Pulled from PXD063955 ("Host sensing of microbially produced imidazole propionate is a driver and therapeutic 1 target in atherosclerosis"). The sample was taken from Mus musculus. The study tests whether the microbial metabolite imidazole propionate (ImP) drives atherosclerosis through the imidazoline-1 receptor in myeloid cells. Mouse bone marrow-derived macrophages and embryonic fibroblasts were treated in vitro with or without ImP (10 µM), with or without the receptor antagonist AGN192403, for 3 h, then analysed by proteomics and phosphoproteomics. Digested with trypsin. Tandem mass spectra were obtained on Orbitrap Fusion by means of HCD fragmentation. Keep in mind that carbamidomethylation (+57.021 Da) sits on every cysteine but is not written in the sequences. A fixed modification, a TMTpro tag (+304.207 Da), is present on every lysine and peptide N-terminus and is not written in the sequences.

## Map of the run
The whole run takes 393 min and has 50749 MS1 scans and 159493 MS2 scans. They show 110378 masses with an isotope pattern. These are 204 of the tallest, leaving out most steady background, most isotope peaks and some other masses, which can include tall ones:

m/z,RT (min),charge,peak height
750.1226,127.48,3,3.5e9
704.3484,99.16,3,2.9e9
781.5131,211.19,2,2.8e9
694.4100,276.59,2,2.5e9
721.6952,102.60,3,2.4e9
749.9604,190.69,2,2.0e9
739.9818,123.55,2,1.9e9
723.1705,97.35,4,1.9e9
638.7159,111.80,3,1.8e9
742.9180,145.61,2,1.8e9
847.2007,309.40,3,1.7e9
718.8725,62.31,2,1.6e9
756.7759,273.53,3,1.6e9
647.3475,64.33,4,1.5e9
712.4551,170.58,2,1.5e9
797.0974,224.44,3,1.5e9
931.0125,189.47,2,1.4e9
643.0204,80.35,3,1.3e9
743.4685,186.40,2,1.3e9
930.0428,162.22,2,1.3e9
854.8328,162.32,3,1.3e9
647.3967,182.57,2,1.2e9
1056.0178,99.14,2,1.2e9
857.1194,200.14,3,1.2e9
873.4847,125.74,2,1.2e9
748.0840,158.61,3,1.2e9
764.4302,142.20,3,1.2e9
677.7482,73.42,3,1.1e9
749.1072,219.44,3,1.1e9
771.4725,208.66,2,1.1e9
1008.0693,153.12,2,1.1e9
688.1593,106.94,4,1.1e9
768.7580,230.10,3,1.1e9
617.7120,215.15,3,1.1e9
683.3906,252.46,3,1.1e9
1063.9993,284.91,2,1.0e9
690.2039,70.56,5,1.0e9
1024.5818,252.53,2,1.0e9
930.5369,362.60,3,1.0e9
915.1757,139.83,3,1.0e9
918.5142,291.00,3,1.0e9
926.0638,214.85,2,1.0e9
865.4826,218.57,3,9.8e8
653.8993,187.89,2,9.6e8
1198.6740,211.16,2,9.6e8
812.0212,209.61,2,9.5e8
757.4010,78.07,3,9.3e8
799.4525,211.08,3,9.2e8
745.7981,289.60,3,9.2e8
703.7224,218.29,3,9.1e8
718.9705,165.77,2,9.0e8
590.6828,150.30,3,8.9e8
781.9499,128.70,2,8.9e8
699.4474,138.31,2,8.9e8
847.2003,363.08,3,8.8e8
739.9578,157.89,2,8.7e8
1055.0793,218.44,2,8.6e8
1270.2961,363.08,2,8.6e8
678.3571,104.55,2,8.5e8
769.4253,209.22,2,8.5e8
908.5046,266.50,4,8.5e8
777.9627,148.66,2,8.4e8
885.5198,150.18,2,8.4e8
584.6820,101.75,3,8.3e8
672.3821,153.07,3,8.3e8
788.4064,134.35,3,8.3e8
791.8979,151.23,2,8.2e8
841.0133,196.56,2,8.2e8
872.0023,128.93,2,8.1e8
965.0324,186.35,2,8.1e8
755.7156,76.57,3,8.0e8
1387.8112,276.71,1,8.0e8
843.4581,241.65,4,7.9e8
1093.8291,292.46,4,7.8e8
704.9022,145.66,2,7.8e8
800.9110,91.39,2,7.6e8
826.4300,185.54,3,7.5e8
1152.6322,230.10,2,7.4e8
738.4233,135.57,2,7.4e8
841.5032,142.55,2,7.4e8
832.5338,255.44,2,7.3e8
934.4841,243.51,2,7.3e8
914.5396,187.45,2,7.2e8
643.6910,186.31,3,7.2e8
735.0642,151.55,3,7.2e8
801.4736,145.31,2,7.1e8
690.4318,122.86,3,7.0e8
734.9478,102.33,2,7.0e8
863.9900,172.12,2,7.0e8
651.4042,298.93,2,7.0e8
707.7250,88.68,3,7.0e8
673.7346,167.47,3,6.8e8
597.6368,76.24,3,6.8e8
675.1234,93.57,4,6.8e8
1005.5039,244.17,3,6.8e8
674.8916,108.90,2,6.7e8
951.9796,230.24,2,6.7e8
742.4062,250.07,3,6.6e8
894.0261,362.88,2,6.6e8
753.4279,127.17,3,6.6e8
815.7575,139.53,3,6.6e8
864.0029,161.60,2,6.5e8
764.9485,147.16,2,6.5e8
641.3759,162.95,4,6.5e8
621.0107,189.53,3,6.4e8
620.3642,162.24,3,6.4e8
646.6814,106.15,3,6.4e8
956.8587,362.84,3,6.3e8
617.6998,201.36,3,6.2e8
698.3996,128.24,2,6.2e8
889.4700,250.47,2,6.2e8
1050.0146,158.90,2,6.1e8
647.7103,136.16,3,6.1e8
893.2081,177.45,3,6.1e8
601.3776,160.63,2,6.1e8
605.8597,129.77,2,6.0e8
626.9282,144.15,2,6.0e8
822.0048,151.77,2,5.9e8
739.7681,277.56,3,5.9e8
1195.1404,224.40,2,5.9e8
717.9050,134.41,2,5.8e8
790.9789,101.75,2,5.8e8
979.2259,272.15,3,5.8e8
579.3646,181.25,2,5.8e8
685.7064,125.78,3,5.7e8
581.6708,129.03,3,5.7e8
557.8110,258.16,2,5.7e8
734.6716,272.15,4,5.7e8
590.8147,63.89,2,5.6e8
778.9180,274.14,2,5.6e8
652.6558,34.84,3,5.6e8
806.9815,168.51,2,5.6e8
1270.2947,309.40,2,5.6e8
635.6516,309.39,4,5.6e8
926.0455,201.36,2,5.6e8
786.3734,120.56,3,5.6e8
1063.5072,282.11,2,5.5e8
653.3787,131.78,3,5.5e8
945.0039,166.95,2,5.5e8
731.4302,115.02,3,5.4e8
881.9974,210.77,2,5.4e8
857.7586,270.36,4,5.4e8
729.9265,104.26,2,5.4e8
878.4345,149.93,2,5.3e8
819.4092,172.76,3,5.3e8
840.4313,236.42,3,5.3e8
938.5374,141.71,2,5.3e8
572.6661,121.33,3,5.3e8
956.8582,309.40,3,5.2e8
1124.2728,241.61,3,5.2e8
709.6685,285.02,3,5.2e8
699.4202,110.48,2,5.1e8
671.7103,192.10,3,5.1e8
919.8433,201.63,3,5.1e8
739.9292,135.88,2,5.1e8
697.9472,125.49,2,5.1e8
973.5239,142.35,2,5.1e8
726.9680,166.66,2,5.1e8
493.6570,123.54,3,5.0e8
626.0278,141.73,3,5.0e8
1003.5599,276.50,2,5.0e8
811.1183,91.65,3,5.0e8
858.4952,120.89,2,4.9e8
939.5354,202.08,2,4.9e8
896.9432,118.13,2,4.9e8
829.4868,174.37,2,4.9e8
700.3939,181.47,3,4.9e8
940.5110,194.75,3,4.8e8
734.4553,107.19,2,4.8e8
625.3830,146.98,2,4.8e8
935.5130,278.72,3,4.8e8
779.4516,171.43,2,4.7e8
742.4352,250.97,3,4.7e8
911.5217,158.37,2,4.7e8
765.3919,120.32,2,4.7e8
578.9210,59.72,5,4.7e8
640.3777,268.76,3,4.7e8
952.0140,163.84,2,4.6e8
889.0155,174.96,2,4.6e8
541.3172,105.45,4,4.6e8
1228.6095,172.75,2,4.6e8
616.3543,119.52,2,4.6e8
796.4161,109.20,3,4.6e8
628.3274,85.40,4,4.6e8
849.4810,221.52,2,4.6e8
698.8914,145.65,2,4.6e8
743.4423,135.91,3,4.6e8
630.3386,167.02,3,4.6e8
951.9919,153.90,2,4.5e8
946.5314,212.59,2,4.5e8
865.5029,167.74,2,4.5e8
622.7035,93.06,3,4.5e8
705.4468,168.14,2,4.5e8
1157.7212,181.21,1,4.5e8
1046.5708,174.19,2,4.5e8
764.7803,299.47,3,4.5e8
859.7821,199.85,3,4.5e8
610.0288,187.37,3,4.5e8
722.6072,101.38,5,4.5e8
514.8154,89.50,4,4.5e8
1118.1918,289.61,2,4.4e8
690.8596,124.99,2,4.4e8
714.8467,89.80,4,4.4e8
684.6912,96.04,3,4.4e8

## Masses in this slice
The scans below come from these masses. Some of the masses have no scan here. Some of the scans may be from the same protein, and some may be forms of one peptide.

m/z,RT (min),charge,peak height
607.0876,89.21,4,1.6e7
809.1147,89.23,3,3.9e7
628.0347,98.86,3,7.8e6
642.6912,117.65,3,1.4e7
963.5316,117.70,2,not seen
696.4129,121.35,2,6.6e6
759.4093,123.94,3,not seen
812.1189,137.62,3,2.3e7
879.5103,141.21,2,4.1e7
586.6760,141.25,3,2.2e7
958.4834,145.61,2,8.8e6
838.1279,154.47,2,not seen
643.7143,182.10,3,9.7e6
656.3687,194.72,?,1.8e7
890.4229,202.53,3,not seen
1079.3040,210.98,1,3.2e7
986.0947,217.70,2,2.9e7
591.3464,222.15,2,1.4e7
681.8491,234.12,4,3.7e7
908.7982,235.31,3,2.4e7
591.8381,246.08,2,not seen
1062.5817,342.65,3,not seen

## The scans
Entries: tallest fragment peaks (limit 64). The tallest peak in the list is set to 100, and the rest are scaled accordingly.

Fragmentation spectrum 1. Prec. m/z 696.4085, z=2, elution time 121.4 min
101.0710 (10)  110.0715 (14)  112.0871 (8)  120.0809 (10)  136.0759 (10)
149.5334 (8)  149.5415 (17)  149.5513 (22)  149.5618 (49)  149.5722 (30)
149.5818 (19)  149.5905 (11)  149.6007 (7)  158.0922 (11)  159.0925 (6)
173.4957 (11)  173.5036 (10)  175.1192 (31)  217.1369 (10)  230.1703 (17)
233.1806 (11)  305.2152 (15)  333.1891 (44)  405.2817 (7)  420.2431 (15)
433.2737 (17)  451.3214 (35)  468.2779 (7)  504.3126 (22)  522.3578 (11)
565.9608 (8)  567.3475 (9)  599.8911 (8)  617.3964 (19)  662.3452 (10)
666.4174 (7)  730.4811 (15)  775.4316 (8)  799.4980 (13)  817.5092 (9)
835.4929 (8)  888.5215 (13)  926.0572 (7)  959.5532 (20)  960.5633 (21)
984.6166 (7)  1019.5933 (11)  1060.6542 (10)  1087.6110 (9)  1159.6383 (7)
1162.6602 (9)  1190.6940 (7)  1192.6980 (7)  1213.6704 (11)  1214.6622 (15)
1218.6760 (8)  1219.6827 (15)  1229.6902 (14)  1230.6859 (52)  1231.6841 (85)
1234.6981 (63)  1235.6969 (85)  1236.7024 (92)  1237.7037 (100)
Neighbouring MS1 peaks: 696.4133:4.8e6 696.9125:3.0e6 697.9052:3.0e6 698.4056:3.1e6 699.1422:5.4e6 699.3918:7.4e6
Peak labels:
ion	m/z
imm(Q)	101.0710
imm(R-NH3)	112.0871
y(1)-NH3+	158.0922
y(1)+	175.1192
intact tag	305.2152
y(3)+	333.1891
a(1)+	405.2817
b(1)+	433.2737
b(2)+	504.3126
b(3)+	617.3964
y(6)+	662.3452
b(4)+	730.4811
y(7)+	775.4316
b(5)-H2O+	799.4980
b(5)+	817.5092
y(8)+	888.5215
y(9)+	959.5532
y(9)+ iso1	960.5633
Interpretation: QALLSLEGTR
Confidence: 0.90
Source protein: Chondroitin sulfate proteoglycan 4 (Cspg4, Q8VHY0)

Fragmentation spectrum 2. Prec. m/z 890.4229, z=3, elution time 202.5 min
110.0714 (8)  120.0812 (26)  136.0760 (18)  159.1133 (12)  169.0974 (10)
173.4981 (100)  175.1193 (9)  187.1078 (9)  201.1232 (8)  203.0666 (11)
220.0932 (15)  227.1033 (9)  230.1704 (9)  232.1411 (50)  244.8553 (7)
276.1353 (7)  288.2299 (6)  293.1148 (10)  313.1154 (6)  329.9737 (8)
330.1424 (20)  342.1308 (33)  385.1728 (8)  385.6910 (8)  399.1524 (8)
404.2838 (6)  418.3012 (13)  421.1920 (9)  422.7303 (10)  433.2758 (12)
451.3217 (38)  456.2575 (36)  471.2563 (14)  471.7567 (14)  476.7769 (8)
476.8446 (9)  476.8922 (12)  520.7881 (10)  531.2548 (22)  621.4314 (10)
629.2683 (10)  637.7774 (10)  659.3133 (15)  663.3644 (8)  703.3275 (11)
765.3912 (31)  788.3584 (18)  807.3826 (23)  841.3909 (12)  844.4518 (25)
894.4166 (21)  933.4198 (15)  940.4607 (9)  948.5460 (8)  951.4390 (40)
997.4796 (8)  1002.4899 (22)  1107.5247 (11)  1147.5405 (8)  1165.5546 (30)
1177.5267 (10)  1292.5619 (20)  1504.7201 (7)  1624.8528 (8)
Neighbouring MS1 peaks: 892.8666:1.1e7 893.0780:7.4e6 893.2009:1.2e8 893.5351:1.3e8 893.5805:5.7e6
Peak labels:
ion	m/z
imm(Y)	136.0760
y(1)+	175.1193
y(2)+	232.1411
y(3)-NH3+	330.1424
internal PED	342.1308
internal GPED	399.1524
y(5)+	531.2548
y(6)+	659.3133
y(7)+	788.3584
b(5)+	807.3826
b(6)+	894.4166
b(7)-H2O+	933.4198
b(7)+	951.4390
y(9)+	1002.4899
y(10)-H2O+	1147.5405
y(10)+	1165.5546
b(9)+	1177.5267
b(10)+	1292.5619
b(12)+	1504.7201
Interpretation: GTDNDSGPEDLVYTIEQPSN[Deamidated]GR
Confidence: 0.99
Source protein: Chondroitin sulfate proteoglycan 4 (Cspg4, Q8VHY0)

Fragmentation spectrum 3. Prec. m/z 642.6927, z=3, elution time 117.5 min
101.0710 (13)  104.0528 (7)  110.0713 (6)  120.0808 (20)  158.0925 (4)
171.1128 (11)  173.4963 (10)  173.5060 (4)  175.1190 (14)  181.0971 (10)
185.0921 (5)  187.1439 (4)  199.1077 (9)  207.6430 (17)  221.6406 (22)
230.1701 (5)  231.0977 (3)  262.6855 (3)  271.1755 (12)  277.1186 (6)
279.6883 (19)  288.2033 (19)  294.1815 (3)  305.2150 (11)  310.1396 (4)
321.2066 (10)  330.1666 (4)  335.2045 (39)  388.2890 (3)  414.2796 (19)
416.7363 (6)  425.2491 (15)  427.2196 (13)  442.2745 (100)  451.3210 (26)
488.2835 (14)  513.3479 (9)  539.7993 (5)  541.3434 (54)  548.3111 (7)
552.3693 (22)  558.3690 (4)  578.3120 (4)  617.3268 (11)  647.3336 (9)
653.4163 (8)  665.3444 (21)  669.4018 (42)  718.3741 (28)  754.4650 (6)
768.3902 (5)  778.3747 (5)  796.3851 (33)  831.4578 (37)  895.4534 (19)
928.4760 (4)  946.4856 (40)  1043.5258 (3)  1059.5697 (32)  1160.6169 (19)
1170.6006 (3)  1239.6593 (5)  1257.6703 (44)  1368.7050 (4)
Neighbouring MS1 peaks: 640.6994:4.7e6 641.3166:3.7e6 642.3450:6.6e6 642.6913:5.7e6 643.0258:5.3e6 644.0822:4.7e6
Peak labels:
ion	m/z
imm(Q)	101.0710
imm(H)	110.0713
y(1)-NH3+	158.0925
internal PT-CO	171.1128
y(1)+	175.1190
internal PT-H2O	181.0971
internal PT	199.1077
b(1)++	221.6406
internal TE	231.0977
b(2)++	271.1755
y(2)+	288.2033
intact tag	305.2150
internal TLD	330.1666
b(3)++	335.2045
a(1)+	414.2796
b(5)-H2O++	425.2491
internal PTLD	427.2196
b(1)+	442.2745
y(4)+	488.2835
a(2)+	513.3479
b(7)-NH3++	539.7993
b(2)+	541.3434
b(7)++	548.3111
y(5)+	617.3268
b(3)+	669.4018
y(6)+	718.3741
y(7)+	831.4578
y(8)-H2O+	928.4760
y(8)+	946.4856
y(9)+	1059.5697
y(10)+	1160.6169
y(11)-H2O+	1239.6593
y(11)+	1257.6703
y(12)-NH3+	1368.7050
Interpretation: HVQPTLDLTEAELR
Confidence: 0.99
Source protein: Chondroitin sulfate proteoglycan 4 (Cspg4, Q8VHY0)
Looks chimeric with: GSESMVFETTTK, charge 3, m/z 642.34; its peaks: y(1)+ 451.3210, y(2)+ 552.3693, b(3)+ 578.3120, y(3)+ 653.4163, b(4)+ 665.3444, y(4)+ 754.4650, b(5)+ 796.3851, b(6)+ 895.4534

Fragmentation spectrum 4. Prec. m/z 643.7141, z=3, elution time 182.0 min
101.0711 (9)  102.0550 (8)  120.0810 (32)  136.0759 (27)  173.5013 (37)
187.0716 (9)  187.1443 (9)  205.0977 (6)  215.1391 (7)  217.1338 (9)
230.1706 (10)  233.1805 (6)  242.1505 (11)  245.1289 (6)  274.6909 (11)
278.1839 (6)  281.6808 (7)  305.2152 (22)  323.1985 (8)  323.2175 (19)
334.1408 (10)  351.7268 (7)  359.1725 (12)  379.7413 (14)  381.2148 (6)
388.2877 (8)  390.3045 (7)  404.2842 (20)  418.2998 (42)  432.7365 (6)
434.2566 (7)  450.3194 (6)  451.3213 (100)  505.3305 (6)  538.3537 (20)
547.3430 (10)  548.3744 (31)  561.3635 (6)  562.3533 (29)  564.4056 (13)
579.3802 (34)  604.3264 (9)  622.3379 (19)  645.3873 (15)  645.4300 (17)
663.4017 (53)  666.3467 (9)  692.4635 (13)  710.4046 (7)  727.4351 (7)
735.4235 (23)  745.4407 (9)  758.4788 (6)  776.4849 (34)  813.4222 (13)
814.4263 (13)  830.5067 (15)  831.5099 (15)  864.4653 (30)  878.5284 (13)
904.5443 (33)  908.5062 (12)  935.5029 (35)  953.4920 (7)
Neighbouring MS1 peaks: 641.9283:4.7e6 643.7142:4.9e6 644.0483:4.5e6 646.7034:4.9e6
Peak labels:
ion	m/z
imm(Q)	101.0711
imm(E)	102.0550
imm(F)	120.0810
y(2)-NH3++	281.6808
intact tag	305.2152
internal FGE	334.1408
b(1)+	404.2842
y(1)+	451.3213
b(2)+	505.3305
b(3)+	562.3533
y(2)+	579.3802
b(4)-H2O+	645.3873
b(4)+	663.4017
y(3)+	692.4635
b(5)-H2O+	758.4788
b(5)+	776.4849
y(5)+	878.5284
b(6)+	904.5443
Interpretation: VTGTLQFGELQK
Confidence: 0.99
Source protein: Chondroitin sulfate proteoglycan 4 (Cspg4, Q8VHY0)

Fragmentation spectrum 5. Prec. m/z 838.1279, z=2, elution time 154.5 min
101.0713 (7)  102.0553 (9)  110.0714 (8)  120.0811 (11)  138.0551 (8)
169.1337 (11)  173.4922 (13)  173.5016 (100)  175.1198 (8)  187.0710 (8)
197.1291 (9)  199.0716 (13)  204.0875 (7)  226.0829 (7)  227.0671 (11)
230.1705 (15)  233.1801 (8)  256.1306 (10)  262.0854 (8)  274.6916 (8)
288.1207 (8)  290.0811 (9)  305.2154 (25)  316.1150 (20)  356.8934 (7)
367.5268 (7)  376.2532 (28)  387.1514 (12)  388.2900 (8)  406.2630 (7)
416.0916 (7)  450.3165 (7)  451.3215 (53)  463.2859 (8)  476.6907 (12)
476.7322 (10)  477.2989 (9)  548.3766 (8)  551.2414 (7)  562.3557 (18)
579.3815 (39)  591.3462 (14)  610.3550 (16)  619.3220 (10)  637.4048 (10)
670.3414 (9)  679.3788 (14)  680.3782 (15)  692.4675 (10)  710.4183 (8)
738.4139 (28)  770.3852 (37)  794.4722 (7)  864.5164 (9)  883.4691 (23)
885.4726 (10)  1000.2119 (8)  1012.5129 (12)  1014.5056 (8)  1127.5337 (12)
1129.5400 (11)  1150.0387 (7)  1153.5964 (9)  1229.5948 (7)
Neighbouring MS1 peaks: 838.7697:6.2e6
Peak labels: -
Interpretation: unidentified
Several fragments fit a peptide of similar m/z: ASFCLEDTECEGDIQK, charge 3, m/z 837.41; its peaks: y(1)+ 451.3215, b(2)+ 463.2859, y(2)+ 579.3815, b(3)+ 610.3550, y(3)+ 692.4675, b(4)+ 770.3852, y(5)+ 864.5164, b(5)+ 883.4691, b(6)+ 1012.5129, b(7)+ 1127.5337

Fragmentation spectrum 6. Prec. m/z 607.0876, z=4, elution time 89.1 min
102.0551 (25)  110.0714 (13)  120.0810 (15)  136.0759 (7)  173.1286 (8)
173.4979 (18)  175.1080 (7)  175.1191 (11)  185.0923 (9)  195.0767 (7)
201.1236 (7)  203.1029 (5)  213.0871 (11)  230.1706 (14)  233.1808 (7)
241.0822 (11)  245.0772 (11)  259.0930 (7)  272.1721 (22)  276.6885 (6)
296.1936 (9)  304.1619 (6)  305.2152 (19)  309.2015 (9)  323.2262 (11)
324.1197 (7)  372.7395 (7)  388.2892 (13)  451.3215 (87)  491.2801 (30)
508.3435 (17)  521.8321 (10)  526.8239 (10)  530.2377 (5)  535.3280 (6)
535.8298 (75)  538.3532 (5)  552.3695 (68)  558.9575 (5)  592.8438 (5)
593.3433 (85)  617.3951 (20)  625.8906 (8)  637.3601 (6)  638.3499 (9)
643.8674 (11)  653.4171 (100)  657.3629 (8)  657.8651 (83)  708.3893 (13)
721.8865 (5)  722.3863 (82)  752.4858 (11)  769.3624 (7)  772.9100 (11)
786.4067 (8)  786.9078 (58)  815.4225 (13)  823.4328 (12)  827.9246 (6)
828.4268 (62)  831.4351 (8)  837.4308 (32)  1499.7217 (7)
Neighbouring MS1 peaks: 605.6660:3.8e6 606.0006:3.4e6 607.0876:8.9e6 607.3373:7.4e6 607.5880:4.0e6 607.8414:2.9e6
Peak labels:
ion	m/z
imm(E)	102.0551
imm(F)	120.0810
internal TV-CO	173.1286
internal TT-CO	175.1080
internal TT-H2O	185.0923
internal TV	201.1236
internal TT	203.1029
internal EE-H2O	241.0822
internal DE	245.0772
internal EE	259.0930
y(2)++	276.6885
intact tag	305.2152
y(1)+	451.3215
b(2)+	491.2801
b(4)-H2O++	526.8239
b(4)++	535.8298
y(2)+	552.3695
b(5)++	593.3433
b(3)+	638.3499
y(3)+	653.4171
b(6)++	657.8651
b(7)++	722.3863
y(4)+	752.4858
b(8)++	786.9078
b(9)-H2O++	828.4268
b(9)++	837.4308
Interpretation: GEFKDEEETVTTK
Confidence: 0.99
Source protein: Clathrin interactor 1 (Clint1, Q99KN9)

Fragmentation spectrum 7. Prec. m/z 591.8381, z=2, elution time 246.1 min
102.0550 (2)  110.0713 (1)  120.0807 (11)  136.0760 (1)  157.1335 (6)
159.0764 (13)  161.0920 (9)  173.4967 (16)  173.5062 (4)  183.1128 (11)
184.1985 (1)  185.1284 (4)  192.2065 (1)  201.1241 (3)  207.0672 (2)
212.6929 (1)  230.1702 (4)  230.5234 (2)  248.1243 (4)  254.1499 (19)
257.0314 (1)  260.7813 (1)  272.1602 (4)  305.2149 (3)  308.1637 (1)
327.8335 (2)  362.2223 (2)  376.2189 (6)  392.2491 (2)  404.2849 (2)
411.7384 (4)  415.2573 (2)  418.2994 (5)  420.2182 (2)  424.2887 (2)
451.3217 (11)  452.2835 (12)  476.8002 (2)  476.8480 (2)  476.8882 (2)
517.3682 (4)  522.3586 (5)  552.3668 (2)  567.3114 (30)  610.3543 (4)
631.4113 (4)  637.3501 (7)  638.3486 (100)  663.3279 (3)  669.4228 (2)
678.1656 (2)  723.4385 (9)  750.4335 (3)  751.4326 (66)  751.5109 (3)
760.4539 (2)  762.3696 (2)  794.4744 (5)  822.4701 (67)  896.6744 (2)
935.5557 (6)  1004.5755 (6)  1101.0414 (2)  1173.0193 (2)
Peak labels:
ion	m/z
imm(F)	120.0807
internal AI-CO	157.1335
internal SA	159.0764
y(2)+	161.0920
internal LS-H2O	183.1128
internal AI	185.1284
internal LS	201.1241
y(3)+	248.1243
internal ALS-H2O	254.1499
internal ALS	272.1602
intact tag	305.2149
a(1)+	424.2887
b(1)+	452.2835
b(2)+	567.3114
a(3)+	610.3543
b(3)+	638.3486
a(4)+	723.4385
b(4)+	751.4326
a(5)+	794.4744
b(5)+	822.4701
b(6)+	935.5557
b(7)-H2O+	1004.5755
Interpretation: FN[Deamidated]AIALSAA
Confidence: 0.99
Source protein: Ubiquitin carboxyl-terminal hydrolase isozyme L3 (Uchl3, Q9JKB1) (or a close relative)

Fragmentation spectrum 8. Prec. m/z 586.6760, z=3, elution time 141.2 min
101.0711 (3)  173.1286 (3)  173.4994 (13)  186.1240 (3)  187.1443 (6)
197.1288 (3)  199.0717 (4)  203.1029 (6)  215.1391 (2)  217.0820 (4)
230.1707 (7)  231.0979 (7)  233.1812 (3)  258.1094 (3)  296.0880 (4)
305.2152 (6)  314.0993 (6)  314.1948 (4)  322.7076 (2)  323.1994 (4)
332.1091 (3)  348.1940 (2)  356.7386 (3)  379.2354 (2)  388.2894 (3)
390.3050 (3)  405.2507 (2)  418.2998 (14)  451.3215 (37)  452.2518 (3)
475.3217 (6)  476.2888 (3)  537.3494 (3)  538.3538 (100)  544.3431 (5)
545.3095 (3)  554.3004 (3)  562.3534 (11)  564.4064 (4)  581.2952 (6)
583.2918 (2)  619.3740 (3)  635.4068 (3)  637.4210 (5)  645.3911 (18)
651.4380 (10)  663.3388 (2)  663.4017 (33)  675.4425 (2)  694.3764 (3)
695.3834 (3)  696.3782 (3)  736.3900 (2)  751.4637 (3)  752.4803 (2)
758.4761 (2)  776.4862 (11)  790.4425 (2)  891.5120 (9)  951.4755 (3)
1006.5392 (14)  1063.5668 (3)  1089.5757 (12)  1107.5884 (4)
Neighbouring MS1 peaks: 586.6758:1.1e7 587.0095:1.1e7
Peak labels:
ion	m/z
internal TI-CO	187.1443
internal TI-H2O	197.1288
internal DT-H2O	199.0717
internal TI	215.1391
internal DT	217.0820
intact tag	305.2152
internal DDT-H2O	314.0993
internal DDT	332.1091
a(1)+	390.3050
b(1)+	418.2998
y(1)+	451.3215
b(2)+	475.3217
y(2)+	538.3538
b(3)-H2O+	544.3431
b(3)+	562.3534
a(4)+	635.4068
b(4)-H2O+	645.3911
y(3)+	651.4380
b(4)+	663.4017
y(4)+	752.4803
b(5)-H2O+	758.4761
b(5)+	776.4862
b(6)+	891.5120
b(7)+	1006.5392
b(8)-H2O+	1089.5757
b(8)+	1107.5884
Interpretation: IGSTIDDTISK
Confidence: 0.99
Source protein: Clathrin interactor 1 (Clint1, Q99KN9)

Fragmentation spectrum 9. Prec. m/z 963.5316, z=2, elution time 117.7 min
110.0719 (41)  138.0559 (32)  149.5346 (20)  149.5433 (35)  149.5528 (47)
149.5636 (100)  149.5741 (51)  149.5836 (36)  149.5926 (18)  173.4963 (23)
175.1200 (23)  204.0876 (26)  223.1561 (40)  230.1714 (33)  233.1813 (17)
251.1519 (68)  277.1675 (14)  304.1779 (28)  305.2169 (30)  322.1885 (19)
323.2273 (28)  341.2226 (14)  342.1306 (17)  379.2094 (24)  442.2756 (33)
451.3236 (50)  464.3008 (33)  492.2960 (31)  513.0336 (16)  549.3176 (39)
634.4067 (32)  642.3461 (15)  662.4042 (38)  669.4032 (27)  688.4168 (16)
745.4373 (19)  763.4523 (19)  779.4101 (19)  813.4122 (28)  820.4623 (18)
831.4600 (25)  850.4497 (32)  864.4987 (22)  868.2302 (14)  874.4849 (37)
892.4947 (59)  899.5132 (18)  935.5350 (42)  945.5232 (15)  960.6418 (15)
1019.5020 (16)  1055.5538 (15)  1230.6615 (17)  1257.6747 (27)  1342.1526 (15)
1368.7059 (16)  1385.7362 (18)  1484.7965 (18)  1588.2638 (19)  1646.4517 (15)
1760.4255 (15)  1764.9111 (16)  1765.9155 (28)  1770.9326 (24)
The same neutral mass as scan 3, at another charge and at about the same time. The peaks in common include that scan's b(1)+, b(3)+, y(1)+, y(7)+ and y(11)+.
Peak labels:
ion	m/z
imm(H)	110.0719
y(1)+	175.1200
intact tag	305.2169
b(1)+	442.2756
b(3)+	669.4032
y(7)+	831.4600
y(11)+	1257.6747
y(12)-NH3+	1368.7059
y(12)+	1385.7362
y(13)+	1484.7965
Interpretation: HVQPTLDLTEAELR
Confidence: 0.90
Source protein: Chondroitin sulfate proteoglycan 4 (Cspg4, Q8VHY0)

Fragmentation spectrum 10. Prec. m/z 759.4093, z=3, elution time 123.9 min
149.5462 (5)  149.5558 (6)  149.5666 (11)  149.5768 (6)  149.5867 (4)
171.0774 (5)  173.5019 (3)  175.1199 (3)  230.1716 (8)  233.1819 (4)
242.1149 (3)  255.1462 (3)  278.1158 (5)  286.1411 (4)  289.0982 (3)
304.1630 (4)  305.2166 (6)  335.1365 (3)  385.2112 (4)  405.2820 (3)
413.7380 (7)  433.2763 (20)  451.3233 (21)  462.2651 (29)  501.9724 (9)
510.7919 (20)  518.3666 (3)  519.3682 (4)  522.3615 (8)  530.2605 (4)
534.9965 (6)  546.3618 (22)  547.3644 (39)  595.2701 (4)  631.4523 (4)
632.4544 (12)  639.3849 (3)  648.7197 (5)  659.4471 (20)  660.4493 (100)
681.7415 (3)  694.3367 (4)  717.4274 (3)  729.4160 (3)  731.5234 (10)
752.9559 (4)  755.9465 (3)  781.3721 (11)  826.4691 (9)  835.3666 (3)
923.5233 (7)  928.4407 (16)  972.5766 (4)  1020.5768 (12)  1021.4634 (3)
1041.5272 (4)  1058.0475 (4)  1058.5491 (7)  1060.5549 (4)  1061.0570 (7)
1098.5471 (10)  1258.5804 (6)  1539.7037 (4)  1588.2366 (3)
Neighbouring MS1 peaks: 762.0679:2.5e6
Peak labels:
ion	m/z
y(1)+	175.1199
y(2)+	304.1630
intact tag	305.2166
y(4)+	530.2605
b(8)-H2O++	755.9465
y(7)+	835.3666
y(9)+	1021.4634
y(13)+	1539.7037
Interpretation: KFLEESVSMSPEER
Confidence: 0.90
Source protein: Ubiquitin carboxyl-terminal hydrolase isozyme L3 (Uchl3, Q9JKB1) (or a close relative)

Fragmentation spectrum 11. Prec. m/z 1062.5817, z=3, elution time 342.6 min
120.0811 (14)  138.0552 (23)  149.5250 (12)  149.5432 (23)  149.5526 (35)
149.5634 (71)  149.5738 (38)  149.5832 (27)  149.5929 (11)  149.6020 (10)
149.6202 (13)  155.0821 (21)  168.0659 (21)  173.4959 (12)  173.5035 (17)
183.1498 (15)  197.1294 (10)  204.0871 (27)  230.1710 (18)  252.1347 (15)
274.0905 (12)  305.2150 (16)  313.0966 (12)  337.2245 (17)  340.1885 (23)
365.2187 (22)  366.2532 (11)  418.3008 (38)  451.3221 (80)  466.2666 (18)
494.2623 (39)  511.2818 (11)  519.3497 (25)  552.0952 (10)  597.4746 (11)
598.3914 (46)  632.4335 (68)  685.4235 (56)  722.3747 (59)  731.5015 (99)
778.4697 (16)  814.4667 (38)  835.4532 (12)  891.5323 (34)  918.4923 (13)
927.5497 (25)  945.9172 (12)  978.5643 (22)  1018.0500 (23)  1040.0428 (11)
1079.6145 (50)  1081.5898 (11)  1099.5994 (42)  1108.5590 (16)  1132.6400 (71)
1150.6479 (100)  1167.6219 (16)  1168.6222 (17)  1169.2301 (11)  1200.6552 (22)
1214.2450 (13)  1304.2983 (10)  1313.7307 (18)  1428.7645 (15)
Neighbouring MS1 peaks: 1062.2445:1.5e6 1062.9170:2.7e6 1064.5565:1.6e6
Peak labels: -
Interpretation: no peptide assigned
Several fragments fit a peptide of similar m/z: LTLVCSTAPGPLELDLTGDLESFK, charge 3, m/z 1062.25; its peaks: y(1)+ 451.3221, b(2)+ 519.3497, y(2)+ 598.3914, b(3)+ 632.4335, y(3)+ 685.4235, b(4)+ 731.5015, y(4)+ 814.4667, b(5)+ 891.5323, y(5)+ 927.5497, b(6)+ 978.5643, b(7)+ 1079.6145, y(7)+ 1099.5994, b(8)+ 1150.6479, y(9)+ 1313.7307

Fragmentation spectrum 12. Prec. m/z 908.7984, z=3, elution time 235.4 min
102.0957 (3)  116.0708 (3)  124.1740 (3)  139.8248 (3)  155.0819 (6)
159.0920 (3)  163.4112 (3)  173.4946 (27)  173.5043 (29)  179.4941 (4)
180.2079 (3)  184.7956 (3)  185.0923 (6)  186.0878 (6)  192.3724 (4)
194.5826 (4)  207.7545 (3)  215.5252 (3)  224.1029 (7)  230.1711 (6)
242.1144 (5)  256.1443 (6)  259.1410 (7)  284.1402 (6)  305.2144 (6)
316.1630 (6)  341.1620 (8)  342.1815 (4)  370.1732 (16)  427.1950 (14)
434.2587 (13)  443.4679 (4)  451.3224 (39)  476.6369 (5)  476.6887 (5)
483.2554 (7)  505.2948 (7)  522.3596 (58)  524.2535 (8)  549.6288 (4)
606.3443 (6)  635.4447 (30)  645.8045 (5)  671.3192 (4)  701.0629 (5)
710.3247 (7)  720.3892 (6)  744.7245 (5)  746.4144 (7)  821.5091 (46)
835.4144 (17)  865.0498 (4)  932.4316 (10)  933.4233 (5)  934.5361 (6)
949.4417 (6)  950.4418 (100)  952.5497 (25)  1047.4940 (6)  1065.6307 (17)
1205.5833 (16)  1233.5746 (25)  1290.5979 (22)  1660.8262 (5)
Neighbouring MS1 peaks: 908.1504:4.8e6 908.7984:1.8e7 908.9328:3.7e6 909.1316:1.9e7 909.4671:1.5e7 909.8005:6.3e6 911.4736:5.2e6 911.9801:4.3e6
Peak labels:
ion	m/z
internal GP	155.0819
imm(W)	159.0920
internal PS	185.0923
internal GQ	186.0878
internal GPS-H2O	224.1029
internal GPS	242.1144
internal PW-CO	256.1443
internal PW	284.1402
intact tag	305.2144
internal PWG	341.1620
internal PSGQ	370.1732
b(1)+	434.2587
y(1)+	451.3224
internal PSGQL	483.2554
b(2)+	505.2948
y(2)+	522.3596
b(3)+	606.3443
y(3)+	635.4447
b(4)+	720.3892
y(12)++	746.4144
y(5)+	821.5091
b(5)+	835.4144
b(6)-H2O+	932.4316
b(6)-NH3+	933.4233
y(6)-H2O+	934.5361
b(6)+	950.4418
y(6)+	952.5497
b(7)+	1047.4940
y(7)+	1065.6307
a(8)+	1205.5833
b(8)+	1233.5746
b(9)+	1290.5979
Interpretation: EATNDDPWGPSGQLMGEIAK
Confidence: 0.99
Source protein: Clathrin interactor 1 (Clint1, Q99KN9)

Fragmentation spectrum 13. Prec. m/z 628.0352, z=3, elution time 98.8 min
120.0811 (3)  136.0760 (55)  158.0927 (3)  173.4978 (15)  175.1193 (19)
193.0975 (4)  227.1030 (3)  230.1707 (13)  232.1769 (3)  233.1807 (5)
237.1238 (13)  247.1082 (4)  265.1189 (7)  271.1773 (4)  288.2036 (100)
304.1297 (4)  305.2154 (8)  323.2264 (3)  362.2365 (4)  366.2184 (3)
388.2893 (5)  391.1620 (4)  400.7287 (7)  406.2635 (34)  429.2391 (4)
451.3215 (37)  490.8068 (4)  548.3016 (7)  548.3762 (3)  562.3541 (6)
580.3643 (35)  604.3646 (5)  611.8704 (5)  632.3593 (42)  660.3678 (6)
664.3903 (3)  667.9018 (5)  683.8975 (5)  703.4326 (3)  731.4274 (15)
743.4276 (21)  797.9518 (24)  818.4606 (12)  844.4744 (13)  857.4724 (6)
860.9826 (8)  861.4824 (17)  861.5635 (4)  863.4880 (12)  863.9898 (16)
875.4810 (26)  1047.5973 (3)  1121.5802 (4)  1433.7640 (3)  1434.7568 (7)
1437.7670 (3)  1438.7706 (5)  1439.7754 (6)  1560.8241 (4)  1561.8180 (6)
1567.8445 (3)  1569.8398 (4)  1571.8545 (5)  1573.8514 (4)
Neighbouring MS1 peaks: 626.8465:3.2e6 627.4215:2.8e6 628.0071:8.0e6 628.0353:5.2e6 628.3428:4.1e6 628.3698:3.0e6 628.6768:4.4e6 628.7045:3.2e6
Peak labels:
ion	m/z
y(1)-NH3+	158.0927
y(1)+	175.1193
y(2)-NH3+	271.1773
y(2)+	288.2036
intact tag	305.2154
b(1)+	362.2365
b(4)++	490.8068
b(3)+	548.3016
b(6)++	611.8704
y(6)+	660.3678
y(9)++	667.9018
b(8)++	683.8975
b(9)-H2O++	731.4274
b(10)++	797.9518
Interpretation: GADKIEGSIDIR
Confidence: 0.99
Source protein: 1-phosphatidylinositol 4,5-bisphosphate phosphodiesterase gamma-1 (Plcg1, Q62077)
Looks chimeric with: TPEVSGYTYEK, charge 3, m/z 628.01; its peaks: y(1)+ 451.3215, y(2)+ 580.3643, b(3)+ 632.3593, y(3)+ 743.4276, b(5)+ 818.4606, y(4)+ 844.4744, b(6)+ 875.4810

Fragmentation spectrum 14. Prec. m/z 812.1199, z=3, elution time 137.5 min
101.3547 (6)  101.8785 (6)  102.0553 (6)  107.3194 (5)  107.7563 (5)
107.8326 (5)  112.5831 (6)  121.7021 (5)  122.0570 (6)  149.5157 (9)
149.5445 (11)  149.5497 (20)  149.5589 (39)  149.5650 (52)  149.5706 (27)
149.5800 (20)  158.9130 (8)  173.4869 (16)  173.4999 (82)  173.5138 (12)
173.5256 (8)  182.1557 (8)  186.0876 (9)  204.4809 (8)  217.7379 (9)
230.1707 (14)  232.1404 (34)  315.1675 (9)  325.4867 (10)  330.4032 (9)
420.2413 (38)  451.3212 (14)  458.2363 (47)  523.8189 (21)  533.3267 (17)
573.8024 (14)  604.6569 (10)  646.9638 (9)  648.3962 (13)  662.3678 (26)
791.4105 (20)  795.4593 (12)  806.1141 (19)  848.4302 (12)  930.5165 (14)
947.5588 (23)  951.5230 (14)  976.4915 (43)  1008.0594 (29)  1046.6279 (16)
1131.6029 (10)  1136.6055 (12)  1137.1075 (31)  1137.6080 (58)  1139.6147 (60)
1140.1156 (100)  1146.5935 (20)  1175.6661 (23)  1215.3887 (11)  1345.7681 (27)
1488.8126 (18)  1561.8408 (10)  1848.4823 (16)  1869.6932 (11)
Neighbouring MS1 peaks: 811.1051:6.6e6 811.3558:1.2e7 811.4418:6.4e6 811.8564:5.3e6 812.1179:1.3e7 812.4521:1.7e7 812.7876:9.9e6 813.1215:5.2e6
Peak labels:
ion	m/z
imm(E)	102.0553
y(2)+	232.1404
b(1)+	420.2413
y(4)+	458.2363
y(7)++	523.8189
b(2)+	533.3267
b(3)+	662.3678
b(4)+	791.4105
precursor-H2O+++	806.1141
b(5)+	848.4302
y(6)+	947.5588
y(15)++	951.5230
b(6)+	976.4915
y(16)++	1008.0594
y(7)+	1046.6279
b(8)+	1146.5935
y(8)+	1175.6661
y(10)+	1345.7681
Interpretation: DLEEGQLGLEVGKPEGR
Confidence: 0.99
Source protein: Chondroitin sulfate proteoglycan 4 (Cspg4, Q8VHY0)

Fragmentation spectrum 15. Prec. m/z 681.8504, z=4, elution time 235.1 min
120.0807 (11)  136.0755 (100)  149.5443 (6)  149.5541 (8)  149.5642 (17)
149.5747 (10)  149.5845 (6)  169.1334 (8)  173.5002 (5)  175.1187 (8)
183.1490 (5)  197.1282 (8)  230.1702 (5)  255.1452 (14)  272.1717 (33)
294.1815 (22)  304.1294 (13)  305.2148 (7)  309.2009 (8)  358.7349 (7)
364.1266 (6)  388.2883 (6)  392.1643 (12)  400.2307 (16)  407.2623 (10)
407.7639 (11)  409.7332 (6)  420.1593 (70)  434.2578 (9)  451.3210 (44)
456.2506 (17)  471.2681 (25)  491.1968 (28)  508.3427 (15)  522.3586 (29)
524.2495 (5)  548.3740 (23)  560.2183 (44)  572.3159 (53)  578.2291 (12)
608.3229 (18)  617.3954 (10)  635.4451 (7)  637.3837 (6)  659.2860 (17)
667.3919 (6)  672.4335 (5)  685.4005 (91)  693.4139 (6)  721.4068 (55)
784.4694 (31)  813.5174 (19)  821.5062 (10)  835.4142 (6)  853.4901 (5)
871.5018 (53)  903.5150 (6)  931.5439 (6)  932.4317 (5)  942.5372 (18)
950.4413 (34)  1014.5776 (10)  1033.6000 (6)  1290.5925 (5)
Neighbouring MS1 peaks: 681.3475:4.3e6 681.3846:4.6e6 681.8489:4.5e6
The same neutral mass as scan 12, at another charge and at about the same time. The peaks in common include that scan's b(1)+, b(5)+, b(6)+, b(9)+, y(1)+, y(2)+, y(3)+ and y(5)+.
Peak labels:
ion	m/z
intact tag	305.2148
b(1)+	434.2578
y(1)+	451.3210
y(2)+	522.3586
y(3)+	635.4451
y(5)+	821.5062
b(5)+	835.4142
b(6)-H2O+	932.4317
b(6)+	950.4413
b(9)+	1290.5925
Interpretation: EATNDDPWGPSGQLMGEIAK
Confidence: 0.90
Source protein: Clathrin interactor 1 (Clint1, Q99KN9)

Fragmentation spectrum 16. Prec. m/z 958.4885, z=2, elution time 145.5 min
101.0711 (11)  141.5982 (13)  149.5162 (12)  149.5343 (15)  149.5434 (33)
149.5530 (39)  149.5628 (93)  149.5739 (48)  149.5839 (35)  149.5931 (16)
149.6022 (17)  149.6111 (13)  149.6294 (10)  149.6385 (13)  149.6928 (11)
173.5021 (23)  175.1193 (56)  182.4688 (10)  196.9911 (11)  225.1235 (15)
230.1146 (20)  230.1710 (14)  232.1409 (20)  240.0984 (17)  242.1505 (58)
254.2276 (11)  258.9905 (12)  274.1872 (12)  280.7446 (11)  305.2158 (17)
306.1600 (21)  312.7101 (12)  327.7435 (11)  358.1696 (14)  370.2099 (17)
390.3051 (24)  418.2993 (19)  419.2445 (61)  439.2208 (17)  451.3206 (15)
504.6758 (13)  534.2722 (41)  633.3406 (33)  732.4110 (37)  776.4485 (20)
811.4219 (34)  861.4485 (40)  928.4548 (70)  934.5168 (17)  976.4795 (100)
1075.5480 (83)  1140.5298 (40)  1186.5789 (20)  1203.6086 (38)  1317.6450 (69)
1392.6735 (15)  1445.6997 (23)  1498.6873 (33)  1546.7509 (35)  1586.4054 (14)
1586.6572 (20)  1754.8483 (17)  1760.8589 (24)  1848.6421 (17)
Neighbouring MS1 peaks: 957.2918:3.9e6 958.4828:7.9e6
Peak labels:
ion	m/z
y(1)+	175.1193
y(2)+	232.1409
intact tag	305.2158
a(1)+	390.3051
b(1)+	418.2993
b(5)+	776.4485
y(8)+	928.4548
y(10)+	1140.5298
y(14)+	1498.6873
Interpretation: IGTAEPDYGALYEGR
Confidence: 0.70
Source protein: 1-phosphatidylinositol 4,5-bisphosphate phosphodiesterase gamma-1 (Plcg1, Q62077), if the peptide is right

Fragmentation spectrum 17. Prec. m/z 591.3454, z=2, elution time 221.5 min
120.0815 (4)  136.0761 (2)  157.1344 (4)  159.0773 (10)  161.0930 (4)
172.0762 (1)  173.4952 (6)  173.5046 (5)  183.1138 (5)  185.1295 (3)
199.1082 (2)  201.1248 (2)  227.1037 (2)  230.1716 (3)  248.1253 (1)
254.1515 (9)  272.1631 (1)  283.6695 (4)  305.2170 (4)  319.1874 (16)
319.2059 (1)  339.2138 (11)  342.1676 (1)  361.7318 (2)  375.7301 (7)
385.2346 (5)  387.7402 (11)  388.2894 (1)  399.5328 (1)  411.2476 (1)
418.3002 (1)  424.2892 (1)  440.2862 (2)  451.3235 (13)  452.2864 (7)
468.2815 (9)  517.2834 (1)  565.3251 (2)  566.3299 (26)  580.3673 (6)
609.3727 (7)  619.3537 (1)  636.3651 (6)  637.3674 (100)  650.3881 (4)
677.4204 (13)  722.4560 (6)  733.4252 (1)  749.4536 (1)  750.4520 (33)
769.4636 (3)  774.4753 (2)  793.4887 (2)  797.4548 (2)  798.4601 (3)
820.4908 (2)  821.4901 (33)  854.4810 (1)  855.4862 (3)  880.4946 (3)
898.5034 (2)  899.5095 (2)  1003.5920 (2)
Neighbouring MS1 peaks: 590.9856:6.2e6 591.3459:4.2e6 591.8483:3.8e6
Compared with scan 7, this peptide measures about 0.99 Da lighter. The peaks in common include scan 7's b(1)+, y(2)+ and y(3)+. Moved by the same mass: scan 7's b(2)+ to 566.3299, b(3)+ to 637.3674, b(4)+ to 750.4520, b(5)+ to 821.4901.
Peak labels:
ion	m/z
imm(F)	120.0815
internal AI-CO	157.1344
internal SA	159.0773
y(2)+	161.0930
internal LS-H2O	183.1138
internal AI	185.1295
internal LS	201.1248
y(3)+	248.1253
internal ALS-H2O	254.1515
internal ALS	272.1631
intact tag	305.2170
a(1)+	424.2892
b(1)+	452.2864
b(2)+	566.3299
a(3)+	609.3727
b(3)-H2O+	619.3537
b(3)+	637.3674
a(4)+	722.4560
b(4)-NH3+	733.4252
b(4)+	750.4520
b(5)+	821.4901
b(7)-H2O+	1003.5920
Interpretation: FNAIALSAA
Confidence: 0.99
Source protein: Ubiquitin carboxyl-terminal hydrolase isozyme L3 (Uchl3, Q9JKB1) (or a close relative)

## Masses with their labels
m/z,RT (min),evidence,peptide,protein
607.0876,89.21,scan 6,GEFKDEEETVTTK,Clint1
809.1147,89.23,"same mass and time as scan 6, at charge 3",GEFKDEEETVTTK,Clint1
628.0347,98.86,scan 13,GADKIEGSIDIR,Plcg1
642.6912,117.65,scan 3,HVQPTLDLTEAELR,Cspg4
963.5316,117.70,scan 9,HVQPTLDLTEAELR,Cspg4
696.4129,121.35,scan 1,QALLSLEGTR,Cspg4
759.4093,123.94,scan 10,KFLEESVSMSPEER,Uchl3 (or a close relative)
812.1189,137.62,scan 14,DLEEGQLGLEVGKPEGR,Cspg4
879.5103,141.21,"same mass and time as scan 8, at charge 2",IGSTIDDTISK,Clint1
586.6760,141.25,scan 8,IGSTIDDTISK,Clint1
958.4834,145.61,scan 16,IGTAEPDYGALYEGR (uncertain),"Plcg1, if the peptide is right"
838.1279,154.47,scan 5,unknown,-
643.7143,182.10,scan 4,VTGTLQFGELQK,Cspg4
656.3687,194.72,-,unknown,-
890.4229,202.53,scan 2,GTDNDSGPEDLVYTIEQPSN[Deamidated]GR,Cspg4
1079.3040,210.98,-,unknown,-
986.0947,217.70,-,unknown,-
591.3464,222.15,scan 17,FNAIALSAA,Uchl3 (or a close relative)
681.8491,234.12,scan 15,EATNDDPWGPSGQLMGEIAK,Clint1
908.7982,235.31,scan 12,EATNDDPWGPSGQLMGEIAK,Clint1
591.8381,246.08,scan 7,FN[Deamidated]AIALSAA,Uchl3 (or a close relative)
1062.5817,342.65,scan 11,unknown,-

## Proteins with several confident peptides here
- Scans 1, 2, 3, 4, 9 and 14: 5 peptides of Chondroitin sulfate proteoglycan 4 (Cspg4, Q8VHY0). These scans cover residues 452-465, 704-715, 1504-1525, 1584-1593 and 2122-2138 of its 2327 residues.
- Scans 6, 8, 12 and 15: 3 peptides of Clathrin interactor 1 (Clint1, Q99KN9). These scans cover residues 38-57, 216-226 and 256-268 of its 631 residues.
- Scans 7, 10 and 17: 2 peptides of Ubiquitin carboxyl-terminal hydrolase isozyme L3 (Uchl3, Q9JKB1). These scans cover residues 121-134 and 222-230 of its 230 residues. Each could also come from a close relative.